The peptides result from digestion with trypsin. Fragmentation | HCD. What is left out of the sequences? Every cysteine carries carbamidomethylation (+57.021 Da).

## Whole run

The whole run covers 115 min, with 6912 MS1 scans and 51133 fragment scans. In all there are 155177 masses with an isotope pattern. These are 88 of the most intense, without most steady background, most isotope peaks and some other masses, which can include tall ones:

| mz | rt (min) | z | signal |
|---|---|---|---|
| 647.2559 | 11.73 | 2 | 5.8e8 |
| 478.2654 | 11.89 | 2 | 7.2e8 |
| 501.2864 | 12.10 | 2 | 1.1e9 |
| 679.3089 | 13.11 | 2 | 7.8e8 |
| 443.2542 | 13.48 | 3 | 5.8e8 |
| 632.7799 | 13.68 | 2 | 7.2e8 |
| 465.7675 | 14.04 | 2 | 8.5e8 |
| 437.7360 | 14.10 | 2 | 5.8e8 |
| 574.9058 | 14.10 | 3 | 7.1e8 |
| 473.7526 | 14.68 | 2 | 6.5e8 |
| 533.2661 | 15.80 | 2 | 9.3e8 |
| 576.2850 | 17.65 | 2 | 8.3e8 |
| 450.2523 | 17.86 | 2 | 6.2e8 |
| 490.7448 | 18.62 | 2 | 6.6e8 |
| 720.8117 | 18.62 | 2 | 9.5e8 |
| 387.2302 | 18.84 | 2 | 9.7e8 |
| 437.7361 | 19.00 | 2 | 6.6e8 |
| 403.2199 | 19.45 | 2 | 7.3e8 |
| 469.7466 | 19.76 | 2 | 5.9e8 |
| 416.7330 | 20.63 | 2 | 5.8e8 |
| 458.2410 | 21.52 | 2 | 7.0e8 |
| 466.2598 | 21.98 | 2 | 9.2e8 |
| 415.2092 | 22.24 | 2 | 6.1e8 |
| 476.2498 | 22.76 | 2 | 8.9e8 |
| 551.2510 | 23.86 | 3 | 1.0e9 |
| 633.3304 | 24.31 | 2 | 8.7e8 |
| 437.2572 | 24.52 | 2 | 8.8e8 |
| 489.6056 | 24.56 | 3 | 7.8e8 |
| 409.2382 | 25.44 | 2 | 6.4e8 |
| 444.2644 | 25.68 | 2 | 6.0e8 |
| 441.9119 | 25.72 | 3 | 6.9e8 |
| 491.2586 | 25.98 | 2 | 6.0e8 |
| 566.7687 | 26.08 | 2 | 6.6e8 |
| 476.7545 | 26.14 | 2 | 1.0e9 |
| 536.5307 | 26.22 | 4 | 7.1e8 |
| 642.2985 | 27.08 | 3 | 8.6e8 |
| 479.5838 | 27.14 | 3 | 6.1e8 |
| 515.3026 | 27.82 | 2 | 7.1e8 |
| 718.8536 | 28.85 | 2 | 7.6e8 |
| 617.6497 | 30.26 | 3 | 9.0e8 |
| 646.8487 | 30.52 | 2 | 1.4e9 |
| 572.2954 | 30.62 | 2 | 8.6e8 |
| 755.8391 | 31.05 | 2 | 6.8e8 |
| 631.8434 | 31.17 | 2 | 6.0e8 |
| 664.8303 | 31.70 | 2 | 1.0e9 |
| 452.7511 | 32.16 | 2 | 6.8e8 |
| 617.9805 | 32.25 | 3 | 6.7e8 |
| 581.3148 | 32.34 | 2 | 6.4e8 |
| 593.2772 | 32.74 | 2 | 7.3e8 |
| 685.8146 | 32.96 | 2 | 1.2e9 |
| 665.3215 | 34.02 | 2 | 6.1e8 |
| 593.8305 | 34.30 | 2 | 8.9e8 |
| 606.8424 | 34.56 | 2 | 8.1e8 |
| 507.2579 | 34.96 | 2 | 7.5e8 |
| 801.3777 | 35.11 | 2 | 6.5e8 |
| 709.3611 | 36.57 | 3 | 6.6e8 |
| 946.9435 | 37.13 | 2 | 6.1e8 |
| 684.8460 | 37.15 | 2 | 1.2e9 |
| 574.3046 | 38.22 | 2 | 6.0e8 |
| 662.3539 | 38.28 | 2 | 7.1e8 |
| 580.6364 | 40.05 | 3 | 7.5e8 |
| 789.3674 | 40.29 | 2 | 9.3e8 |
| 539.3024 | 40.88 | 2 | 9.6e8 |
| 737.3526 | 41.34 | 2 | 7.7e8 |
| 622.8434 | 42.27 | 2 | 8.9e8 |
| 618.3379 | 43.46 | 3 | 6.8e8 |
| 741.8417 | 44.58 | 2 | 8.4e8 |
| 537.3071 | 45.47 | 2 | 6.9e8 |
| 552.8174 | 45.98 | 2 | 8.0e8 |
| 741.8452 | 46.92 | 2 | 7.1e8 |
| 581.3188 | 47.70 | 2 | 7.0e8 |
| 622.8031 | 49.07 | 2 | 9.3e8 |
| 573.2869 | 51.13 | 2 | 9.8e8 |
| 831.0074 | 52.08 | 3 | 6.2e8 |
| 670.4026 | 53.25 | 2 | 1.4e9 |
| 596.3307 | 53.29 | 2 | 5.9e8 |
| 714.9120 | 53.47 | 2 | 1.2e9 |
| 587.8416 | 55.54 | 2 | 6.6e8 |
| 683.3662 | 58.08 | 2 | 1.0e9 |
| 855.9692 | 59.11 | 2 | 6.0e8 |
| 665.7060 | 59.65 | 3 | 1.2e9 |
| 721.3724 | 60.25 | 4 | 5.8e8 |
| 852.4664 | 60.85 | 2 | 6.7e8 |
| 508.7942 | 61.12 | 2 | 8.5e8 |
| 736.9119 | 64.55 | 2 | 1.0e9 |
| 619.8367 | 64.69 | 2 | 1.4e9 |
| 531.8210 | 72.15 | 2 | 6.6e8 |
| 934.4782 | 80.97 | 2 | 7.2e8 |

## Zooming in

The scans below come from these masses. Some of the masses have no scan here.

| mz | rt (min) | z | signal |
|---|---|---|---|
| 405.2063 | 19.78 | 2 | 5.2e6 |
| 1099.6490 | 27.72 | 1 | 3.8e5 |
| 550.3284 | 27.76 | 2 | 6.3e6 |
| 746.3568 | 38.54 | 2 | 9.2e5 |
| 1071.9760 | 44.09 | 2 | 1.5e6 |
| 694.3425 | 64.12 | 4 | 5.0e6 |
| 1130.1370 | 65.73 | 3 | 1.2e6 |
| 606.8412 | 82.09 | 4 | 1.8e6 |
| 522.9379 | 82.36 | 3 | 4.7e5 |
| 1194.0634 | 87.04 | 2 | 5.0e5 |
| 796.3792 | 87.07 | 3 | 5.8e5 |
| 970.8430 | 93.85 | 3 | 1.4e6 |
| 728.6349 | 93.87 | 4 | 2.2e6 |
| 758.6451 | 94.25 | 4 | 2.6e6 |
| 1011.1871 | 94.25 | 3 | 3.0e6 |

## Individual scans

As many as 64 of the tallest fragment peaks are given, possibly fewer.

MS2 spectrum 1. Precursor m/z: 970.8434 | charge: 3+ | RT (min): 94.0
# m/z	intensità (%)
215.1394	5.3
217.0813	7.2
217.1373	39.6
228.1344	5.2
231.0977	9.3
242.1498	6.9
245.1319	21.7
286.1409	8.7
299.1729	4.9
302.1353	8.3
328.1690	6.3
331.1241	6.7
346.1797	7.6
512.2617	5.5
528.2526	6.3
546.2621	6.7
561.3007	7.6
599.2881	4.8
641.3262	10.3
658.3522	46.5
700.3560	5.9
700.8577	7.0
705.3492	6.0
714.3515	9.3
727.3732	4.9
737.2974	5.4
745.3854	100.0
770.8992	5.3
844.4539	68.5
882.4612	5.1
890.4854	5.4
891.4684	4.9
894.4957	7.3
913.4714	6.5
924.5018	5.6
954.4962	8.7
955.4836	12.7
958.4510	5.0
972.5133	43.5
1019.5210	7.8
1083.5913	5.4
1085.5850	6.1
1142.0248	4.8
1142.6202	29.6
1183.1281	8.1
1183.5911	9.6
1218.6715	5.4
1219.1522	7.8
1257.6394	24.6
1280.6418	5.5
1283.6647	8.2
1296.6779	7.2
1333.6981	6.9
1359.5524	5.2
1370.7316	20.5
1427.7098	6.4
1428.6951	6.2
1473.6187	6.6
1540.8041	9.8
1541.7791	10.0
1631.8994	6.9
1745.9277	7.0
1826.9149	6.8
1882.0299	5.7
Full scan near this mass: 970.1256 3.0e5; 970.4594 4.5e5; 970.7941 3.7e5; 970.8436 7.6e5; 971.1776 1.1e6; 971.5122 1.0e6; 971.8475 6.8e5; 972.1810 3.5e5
Assigned peaks: 215.14 int LT | 217.14 a2 | 228.13 int QV | 231.10 int TE | 242.15 int LQ | 245.13 b2 | 286.14 int LDG | 299.17 int GLQ | 302.14 int TEA | 328.17 b3-H2O | 346.18 b3 | 512.26 int IHNF | 528.25 b5-H2O | 546.26 b5 | 561.30 y5 | 599.29 b6-H2O | 641.33 y6-NH3 | 658.35 y6 | 705.35 b13-H2O(2+) | 714.35 b13(2+) | 727.37 y7-H2O | 745.39 y7 | 770.90 b14(2+) | 844.45 y8 | 913.47 b17(2+) | 954.50 y9-H2O | 955.48 y9-NH3 | 972.51 y9 | 1085.59 y10 | 1142.62 y11 | 1183.13 y22(2+) | 1257.64 y12 | 1280.64 b12 | 1333.70 y25(2+) | 1370.73 y13 | 1427.71 b13 | 1540.80 b14
Best hit: MLTEAAEGLIHNFILDGLQVSPSGLER
How sure: 99%
Alternative assignments: none

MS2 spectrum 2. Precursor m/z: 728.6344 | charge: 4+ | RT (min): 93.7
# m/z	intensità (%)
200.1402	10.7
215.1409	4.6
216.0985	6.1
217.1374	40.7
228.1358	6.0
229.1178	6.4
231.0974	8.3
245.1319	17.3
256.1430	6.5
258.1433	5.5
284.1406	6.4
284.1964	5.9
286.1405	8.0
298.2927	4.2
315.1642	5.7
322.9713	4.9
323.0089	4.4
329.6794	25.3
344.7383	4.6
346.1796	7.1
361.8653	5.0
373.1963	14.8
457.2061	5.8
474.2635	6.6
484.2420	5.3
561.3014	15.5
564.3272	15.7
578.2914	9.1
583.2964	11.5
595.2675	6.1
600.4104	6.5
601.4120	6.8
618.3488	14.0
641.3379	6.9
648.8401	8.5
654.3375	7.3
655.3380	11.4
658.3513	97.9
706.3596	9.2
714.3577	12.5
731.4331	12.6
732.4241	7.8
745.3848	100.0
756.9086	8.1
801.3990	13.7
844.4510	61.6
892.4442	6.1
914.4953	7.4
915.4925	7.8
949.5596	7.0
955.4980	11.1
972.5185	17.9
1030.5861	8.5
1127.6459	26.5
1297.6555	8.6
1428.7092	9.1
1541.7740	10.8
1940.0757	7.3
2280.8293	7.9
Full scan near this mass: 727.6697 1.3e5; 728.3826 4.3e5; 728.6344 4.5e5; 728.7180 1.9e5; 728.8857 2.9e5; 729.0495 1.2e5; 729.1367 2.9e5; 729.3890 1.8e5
Assigned peaks: 200.14 int QV-CO | 215.14 int LT | 217.14 a2 | 228.14 int QV | 229.12 int LD | 231.10 int TE | 245.13 b2 | 258.14 int SGL | 284.20 int GLI | 286.14 int LDG | 315.16 int QVS | 329.68 y6(2+) | 346.18 b3 | 373.20 y7(2+) | 474.26 y4 | 484.24 int PSGLE | 561.30 y5 | 658.35 y6 | 714.36 b13(2+) | 745.38 y7 | 844.45 y8 | 972.52 y9
Best hit: MLTEAAEGLIHNFILDGLQVSPSGLER via the M+1 peak
How sure: 90%
Alternative assignments: none

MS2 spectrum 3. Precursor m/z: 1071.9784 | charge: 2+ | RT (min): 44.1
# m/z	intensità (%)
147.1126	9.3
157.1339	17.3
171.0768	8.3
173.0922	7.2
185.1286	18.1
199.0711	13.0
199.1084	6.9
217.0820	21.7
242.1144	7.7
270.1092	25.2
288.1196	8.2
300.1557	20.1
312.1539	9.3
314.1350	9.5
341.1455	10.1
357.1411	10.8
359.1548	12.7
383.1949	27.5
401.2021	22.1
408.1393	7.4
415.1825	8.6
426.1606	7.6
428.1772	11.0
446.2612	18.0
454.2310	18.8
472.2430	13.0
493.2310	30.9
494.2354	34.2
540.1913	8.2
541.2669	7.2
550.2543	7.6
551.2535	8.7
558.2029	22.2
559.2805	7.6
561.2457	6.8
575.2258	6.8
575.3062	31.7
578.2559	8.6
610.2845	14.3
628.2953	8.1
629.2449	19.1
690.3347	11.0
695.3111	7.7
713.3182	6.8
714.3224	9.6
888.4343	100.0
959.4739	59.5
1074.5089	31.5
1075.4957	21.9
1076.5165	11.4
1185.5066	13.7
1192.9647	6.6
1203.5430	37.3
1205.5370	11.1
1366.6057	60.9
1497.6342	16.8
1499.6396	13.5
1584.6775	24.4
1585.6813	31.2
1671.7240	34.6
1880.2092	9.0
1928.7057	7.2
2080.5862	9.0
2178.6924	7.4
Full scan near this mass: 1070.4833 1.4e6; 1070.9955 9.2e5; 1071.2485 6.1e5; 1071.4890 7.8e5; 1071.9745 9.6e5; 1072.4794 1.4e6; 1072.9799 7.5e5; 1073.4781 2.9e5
Assigned peaks: 147.11 y1 | 157.13 a2 | 173.09 int TA | 185.13 b2 | 199.07 int DT-H2O | 199.11 int PT | 217.08 int DT | 270.11 int DTA-H2O | 288.12 int DTA | 300.16 b3 | 314.14 int PTD | 383.19 b4-H2O | 401.20 b4 | 408.14 int YED | 446.26 y4 | 454.23 b5-H2O | 472.24 b5 | 541.27 b6-H2O | 558.20 int PTDED | 559.28 b6 | 575.31 y5 | 628.30 b7-H2O | 629.24 int PTDEDA | 690.33 y6 | 888.43 y8 | 959.47 y9 | 1074.51 y10 | 1203.54 y11 | 1366.61 y12 | 1497.63 y13 | 1584.68 y14 | 1585.68 y14 iso1 | 1671.72 y15
Best hit: AIDTASSMYEDAPTDEDALK
How sure: 99%
Alternative assignments: none

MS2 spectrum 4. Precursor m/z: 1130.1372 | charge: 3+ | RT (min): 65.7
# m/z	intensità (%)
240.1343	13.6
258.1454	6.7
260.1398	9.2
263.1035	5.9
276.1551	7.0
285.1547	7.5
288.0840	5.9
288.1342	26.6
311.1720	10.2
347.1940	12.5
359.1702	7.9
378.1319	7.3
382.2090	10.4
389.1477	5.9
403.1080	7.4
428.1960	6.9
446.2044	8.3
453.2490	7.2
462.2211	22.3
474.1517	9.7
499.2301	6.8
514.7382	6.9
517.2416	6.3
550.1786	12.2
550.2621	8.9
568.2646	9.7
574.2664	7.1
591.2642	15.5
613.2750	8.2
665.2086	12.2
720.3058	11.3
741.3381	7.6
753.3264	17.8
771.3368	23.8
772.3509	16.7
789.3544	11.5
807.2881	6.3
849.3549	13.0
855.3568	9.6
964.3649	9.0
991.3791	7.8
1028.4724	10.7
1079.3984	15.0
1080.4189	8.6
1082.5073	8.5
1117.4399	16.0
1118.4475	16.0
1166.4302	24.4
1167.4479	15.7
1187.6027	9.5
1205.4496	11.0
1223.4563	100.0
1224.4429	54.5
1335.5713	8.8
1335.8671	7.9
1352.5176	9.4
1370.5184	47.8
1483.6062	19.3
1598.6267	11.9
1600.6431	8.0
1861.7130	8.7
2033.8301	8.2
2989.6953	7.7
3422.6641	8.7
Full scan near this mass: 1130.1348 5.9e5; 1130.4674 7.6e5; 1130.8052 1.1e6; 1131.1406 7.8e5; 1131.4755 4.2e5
Assigned peaks: 240.13 int APA | 258.15 y2-H2O | 260.14 a2 | 263.10 int DF | 276.16 y2 | 285.15 int AAAA | 288.08 int DGD | 288.13 b2 | 311.17 int APAA | 347.19 y3 | 359.17 b3 | 378.13 int DDF | 382.21 int PAAAA | 403.11 int DGDD | 428.20 b4-H2O | 446.20 b4 | 453.25 int PAAAAA | 462.22 y4 | 499.23 b5-H2O | 517.24 b5 | 574.27 b6 | 591.26 y5 | 613.28 b7-H2O | 720.31 y6 | 771.34 b9-H2O | 789.35 b9 | 849.35 y7 | 964.36 y8 | 1028.47 b12 | 1079.40 y9 | 1166.43 y10 | 1205.45 y11-H2O | 1223.46 y11 | 1352.52 y12-H2O | 1370.52 y12 | 1483.61 y13 | 1598.63 y14
Best hit: TWASAGGSAPAAAAADGDDFDLFGSDDEEEDAEK
How sure: 99%
Alternative assignments: none

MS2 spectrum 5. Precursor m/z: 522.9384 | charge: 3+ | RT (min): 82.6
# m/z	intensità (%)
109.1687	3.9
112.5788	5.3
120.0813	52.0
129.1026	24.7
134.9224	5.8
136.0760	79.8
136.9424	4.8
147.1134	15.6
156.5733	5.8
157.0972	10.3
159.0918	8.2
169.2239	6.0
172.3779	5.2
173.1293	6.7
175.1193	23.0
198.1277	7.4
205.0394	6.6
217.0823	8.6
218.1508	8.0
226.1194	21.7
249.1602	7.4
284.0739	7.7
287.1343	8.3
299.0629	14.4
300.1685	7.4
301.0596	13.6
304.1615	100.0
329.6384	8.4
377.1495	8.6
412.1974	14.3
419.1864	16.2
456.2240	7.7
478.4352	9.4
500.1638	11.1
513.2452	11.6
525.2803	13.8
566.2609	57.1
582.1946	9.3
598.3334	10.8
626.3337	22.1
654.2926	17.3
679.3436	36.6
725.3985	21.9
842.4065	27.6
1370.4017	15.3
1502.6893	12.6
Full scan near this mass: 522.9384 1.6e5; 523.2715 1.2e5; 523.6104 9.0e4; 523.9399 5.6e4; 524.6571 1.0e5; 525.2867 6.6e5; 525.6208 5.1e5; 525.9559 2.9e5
Assigned peaks: 120.08 imm. F | 136.08 imm. Y | 159.09 imm. W | 175.12 y1 | 226.12 int PQ | 287.13 y2-NH3 | 300.17 int WL | 304.16 y2 | 412.20 int PQW | 419.19 y3 | 513.25 b4 | 525.28 int PQWL | 566.26 y4 | 598.33 a5 | 626.33 b5 | 679.34 y5 | 725.40 b6 | 842.41 y6
Best hit: TPQWLVYLFDER
How sure: 99%
Alternative assignments: none

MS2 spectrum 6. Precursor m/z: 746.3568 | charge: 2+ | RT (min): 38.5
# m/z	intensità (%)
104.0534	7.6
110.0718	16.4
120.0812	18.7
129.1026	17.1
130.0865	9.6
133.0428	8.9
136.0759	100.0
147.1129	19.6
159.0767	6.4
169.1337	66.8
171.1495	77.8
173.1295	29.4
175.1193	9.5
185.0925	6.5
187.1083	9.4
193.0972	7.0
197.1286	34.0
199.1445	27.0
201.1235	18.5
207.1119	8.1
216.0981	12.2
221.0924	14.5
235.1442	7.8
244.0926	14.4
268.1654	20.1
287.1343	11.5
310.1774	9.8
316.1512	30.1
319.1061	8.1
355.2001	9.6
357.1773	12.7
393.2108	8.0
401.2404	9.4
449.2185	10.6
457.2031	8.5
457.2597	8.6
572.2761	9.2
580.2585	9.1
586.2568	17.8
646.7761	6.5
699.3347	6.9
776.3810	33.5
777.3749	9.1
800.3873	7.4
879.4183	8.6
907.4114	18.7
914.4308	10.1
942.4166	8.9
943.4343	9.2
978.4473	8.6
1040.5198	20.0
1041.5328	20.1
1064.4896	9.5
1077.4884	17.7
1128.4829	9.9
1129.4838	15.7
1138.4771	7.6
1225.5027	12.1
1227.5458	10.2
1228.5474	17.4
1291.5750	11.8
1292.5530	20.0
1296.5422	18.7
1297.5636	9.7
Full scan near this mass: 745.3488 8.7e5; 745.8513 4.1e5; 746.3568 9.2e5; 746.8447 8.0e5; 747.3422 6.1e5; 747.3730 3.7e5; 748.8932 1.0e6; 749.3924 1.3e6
Assigned peaks: 136.08 imm. Y | 173.13 a2 | 175.12 y1 | 201.12 b2 | 316.15 b3 | 457.26 y4 | 572.28 y5 | 800.39 y7 | 914.43 y8 | 1077.49 y9 | 1291.58 y11
Best hit: SLDVYNEVDQGPR
How sure: 99%
Alternative assignments: none

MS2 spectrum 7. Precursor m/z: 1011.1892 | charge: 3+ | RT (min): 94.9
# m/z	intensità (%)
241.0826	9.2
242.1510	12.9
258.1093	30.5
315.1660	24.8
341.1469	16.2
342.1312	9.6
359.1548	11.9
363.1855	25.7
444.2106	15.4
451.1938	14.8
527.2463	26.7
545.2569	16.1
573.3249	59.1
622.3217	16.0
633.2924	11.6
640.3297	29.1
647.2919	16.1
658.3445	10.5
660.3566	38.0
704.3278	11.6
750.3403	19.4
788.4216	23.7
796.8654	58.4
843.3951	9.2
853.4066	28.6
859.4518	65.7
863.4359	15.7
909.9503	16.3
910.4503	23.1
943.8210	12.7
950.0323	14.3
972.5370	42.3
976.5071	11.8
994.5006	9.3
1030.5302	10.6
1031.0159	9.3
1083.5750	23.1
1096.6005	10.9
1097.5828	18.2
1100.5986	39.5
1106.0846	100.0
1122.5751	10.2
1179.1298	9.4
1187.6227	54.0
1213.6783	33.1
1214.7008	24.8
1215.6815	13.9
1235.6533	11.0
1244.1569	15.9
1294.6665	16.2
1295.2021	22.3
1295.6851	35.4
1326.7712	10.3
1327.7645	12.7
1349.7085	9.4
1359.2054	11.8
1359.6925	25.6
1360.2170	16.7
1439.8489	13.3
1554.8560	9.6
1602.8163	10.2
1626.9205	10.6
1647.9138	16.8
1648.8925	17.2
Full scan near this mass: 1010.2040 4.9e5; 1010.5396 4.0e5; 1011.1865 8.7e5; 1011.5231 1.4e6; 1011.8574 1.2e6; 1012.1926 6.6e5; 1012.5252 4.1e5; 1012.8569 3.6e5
Assigned peaks: 242.15 int IQ | 258.11 int QE | 315.17 b3 | 341.15 int QET-H2O | 359.15 int QET | 363.19 y3 | 444.21 b4 | 527.25 b5-H2O | 545.26 b5 | 573.32 y5 | 640.33 b6-H2O | 647.29 b11(2+) | 658.34 b6 | 660.36 y6 | 788.42 y7 | 796.87 b14(2+) | 853.41 b15(2+) | 859.45 y8 | 909.95 b16(2+) | 910.45 b16(2+) iso1 | 972.54 y9 | 1030.53 b18(2+) | 1083.58 y10-NH3 | 1097.58 y20-NH3(2+) | 1100.60 y10 | 1106.08 y20(2+) | 1122.58 b20(2+) | 1187.62 y21(2+) | 1213.68 y11 | 1235.65 y22-NH3(2+) | 1244.16 y22(2+) | 1294.67 y23(2+) | 1326.77 y12 | 1327.76 y12 iso1 | 1359.21 y24(2+) | 1439.85 y13 | 1554.86 y14
Best hit: SVQETLYPSEHIADLLIQLAQSPLSEK with a sodium ion in place of a proton (+21.982 Da) (unlocalised)
How sure: 90%
Alternative assignments: none

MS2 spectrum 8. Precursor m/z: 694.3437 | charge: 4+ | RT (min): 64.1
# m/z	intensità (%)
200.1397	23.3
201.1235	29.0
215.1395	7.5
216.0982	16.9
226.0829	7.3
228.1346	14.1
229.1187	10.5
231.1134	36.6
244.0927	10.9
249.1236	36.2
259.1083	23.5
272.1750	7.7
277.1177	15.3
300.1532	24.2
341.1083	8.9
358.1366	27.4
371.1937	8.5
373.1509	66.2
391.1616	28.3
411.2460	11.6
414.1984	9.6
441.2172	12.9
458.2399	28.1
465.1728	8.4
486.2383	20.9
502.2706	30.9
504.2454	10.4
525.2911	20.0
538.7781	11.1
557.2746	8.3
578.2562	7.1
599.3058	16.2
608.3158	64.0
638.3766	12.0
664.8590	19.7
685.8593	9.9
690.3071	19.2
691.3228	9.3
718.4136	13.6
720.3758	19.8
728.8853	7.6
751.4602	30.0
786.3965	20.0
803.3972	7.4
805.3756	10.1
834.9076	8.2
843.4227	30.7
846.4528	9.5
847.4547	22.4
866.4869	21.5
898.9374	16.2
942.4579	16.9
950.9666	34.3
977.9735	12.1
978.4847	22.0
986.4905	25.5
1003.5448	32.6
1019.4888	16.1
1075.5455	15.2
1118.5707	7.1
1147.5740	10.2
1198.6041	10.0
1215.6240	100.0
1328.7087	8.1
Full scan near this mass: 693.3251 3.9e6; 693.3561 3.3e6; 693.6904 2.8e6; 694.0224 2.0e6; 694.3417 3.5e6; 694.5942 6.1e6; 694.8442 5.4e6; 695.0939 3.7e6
Assigned peaks: 200.14 int NI-CO | 201.12 int DI-CO | 216.10 int SQ | 228.13 int NI | 229.12 int DI | 244.09 int DQ | 249.12 a2 | 259.11 b2-H2O | 277.12 b2 | 300.15 int IAD | 358.14 int QND | 371.19 int ADIA | 373.15 b3-H2O | 391.16 b3 | 411.25 y3 | 414.20 int NIAD | 465.17 int PDHD | 486.24 b4-H2O | 502.27 y8(2+) | 504.25 b4 | 525.29 y4 | 557.27 b5-H2O | 578.26 int PDHDL | 599.31 y10-H2O(2+) | 608.32 y10(2+) | 638.38 y5 | 664.86 y11(2+) | 690.31 b6 | 720.38 y12-NH3(2+) | 728.89 y12(2+) | 751.46 y6 | 786.40 y13(2+) | 803.40 b7 | 834.91 y14-NH3(2+) | 843.42 y14(2+) | 866.49 y7 | 898.94 y15-NH3(2+) | 942.46 y16-NH3(2+) | 950.97 y16(2+) | 977.97 y17-NH3(2+) | 986.49 y17(2+) | 1003.54 y8 | 1118.57 y9 | 1198.60 y10-NH3 | 1215.62 y10 | 1328.71 y11
Best hit: EFNIADIASQNDQLPDHDLLNHVR
How sure: 99%
Alternative assignments: none

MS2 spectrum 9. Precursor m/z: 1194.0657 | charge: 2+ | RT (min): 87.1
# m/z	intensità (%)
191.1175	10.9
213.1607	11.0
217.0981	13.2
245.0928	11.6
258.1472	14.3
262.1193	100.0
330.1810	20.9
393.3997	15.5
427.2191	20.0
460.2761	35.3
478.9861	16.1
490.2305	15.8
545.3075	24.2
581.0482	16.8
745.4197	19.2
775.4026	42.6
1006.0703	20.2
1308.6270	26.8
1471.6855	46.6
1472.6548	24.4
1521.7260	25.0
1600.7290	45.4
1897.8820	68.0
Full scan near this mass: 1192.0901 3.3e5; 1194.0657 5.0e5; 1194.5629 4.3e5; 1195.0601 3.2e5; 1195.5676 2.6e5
Assigned peaks: 245.09 b2-NH3 | 258.15 y2-H2O | 262.12 b2 | 427.22 int PSLE | 460.28 y4 | 490.23 b4 | 775.40 y6 | 1308.63 y11 | 1471.69 y12 | 1600.73 y13 | 1897.88 y16
Best hit: FNLDPSLEYSDSMIWEALEK
How sure: 90%
Alternative assignments: none

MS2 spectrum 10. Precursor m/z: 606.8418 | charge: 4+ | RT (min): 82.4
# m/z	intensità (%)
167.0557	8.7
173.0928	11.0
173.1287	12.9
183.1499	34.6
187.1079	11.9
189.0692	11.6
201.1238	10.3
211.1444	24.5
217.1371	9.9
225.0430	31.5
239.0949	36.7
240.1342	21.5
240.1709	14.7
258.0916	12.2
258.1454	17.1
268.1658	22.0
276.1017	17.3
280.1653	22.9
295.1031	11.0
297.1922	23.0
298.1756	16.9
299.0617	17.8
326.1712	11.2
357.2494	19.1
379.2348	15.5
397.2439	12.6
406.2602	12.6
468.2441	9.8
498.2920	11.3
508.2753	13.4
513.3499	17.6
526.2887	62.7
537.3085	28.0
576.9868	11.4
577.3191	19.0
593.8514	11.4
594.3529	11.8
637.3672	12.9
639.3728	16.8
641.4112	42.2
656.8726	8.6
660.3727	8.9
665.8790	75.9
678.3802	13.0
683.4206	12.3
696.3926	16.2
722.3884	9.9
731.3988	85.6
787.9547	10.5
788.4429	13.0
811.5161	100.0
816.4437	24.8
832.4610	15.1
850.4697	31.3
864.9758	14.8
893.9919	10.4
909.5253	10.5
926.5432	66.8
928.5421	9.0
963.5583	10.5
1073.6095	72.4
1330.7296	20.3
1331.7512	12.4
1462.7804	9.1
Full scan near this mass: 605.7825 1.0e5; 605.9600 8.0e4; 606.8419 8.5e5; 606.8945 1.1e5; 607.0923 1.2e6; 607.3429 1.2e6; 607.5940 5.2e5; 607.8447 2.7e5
Assigned peaks: 173.13 int LS-CO | 183.15 a2 | 187.11 int SV | 189.07 int MG | 201.12 int LS | 211.14 b2 | 240.13 int GSI-H2O | 258.09 int MGS-H2O | 258.15 int GSI | 268.17 int LGP | 276.10 int MGS | 280.17 b3-H2O | 298.18 b3 | 357.25 y3 | 379.23 b4-H2O | 397.24 b4 | 406.26 y7(2+) | 498.29 a5 | 508.28 b5-H2O | 513.35 y4 | 526.29 b5 | 537.31 y9(2+) | 576.99 y16(3+) | 577.32 y16(3+) iso1 | 593.85 y10(2+) | 594.35 y10(2+) iso1 | 637.37 y11(2+) | 639.37 b6 | 641.41 y5 | 656.87 y12-H2O(2+) | 665.88 y12(2+) | 678.38 b7-H2O | 696.39 b7 | 722.39 y13-H2O(2+) | 731.40 y13(2+) | 811.52 y7 | 816.44 y15(2+) | 832.46 b9-H2O | 850.47 b9 | 864.98 y16(2+) | 909.53 y8-NH3 | 926.54 y8 | 963.56 b10 | 1073.61 y9
Best hit: PLSVELGPGIMGSIFDGIQRPLK
How sure: 99%
Alternative assignments: none

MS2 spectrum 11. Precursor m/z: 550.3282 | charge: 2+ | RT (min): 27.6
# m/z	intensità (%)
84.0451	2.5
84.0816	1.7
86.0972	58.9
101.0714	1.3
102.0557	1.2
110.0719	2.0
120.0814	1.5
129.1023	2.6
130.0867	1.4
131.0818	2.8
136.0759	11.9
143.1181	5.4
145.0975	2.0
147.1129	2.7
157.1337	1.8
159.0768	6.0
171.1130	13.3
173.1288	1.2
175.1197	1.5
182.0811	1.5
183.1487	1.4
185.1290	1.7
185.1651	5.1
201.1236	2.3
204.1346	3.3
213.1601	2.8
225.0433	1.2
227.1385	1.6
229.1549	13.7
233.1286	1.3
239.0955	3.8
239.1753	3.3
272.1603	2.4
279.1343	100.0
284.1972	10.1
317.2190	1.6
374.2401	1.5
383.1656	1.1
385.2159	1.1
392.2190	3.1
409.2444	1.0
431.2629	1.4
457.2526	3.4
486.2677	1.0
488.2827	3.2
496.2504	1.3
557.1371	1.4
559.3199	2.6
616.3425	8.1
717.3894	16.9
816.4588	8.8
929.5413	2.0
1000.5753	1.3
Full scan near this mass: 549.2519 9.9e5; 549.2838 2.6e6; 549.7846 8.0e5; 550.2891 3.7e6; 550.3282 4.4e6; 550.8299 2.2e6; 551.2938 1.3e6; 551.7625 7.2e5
Assigned peaks: 84.08 imm. K-NH3 | 86.10 imm. L/I | 129.10 y1-H2O | 130.09 y1-NH3 | 131.08 int TG-CO | 143.12 a2 | 147.11 y1 | 157.13 int AI-CO | 159.08 int TG | 171.11 b2 | 173.13 int VT-CO | 185.13 int AI | 185.17 int IV-CO | 201.12 int VT | 204.13 y2 | 213.16 int IV | 284.20 b3 | 317.22 y3 | 374.24 y4 | 431.26 y5 | 488.28 y6 | 559.32 y7 | 616.34 y8 | 717.39 y9 | 816.46 y10 | 929.54 y11 | 1000.58 y12
Best hit: VAIVTGAGGGLGK
How sure: 99%
Alternative assignments: none

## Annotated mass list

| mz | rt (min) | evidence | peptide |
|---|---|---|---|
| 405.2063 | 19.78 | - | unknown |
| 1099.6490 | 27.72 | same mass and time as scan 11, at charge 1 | VAIVTGAGGGLGK |
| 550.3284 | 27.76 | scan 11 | VAIVTGAGGGLGK |
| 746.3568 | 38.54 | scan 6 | SLDVYNEVDQGPR |
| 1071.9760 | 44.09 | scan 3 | AIDTASSMYEDAPTDEDALK |
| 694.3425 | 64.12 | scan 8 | EFNIADIASQNDQLPDHDLLNHVR |
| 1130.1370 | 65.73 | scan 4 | TWASAGGSAPAAAAADGDDFDLFGSDDEEEDAEK |
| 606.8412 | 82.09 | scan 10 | PLSVELGPGIMGSIFDGIQRPLK |
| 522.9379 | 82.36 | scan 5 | TPQWLVYLFDER |
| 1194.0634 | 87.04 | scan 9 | FNLDPSLEYSDSMIWEALEK |
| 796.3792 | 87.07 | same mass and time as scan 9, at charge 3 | FNLDPSLEYSDSMIWEALEK |
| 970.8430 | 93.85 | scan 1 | MLTEAAEGLIHNFILDGLQVSPSGLER |
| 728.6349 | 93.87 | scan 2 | MLTEAAEGLIHNFILDGLQVSPSGLER via the M+1 peak |
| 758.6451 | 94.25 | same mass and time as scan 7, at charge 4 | SVQETLYPSEHIADLLIQLAQSPLSEK plus a sodium ion in place of a proton (+21.982 Da), site not determined |
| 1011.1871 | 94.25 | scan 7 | SVQETLYPSEHIADLLIQLAQSPLSEK and a sodium ion in place of a proton (+21.982 Da), position not fixed by the fragments |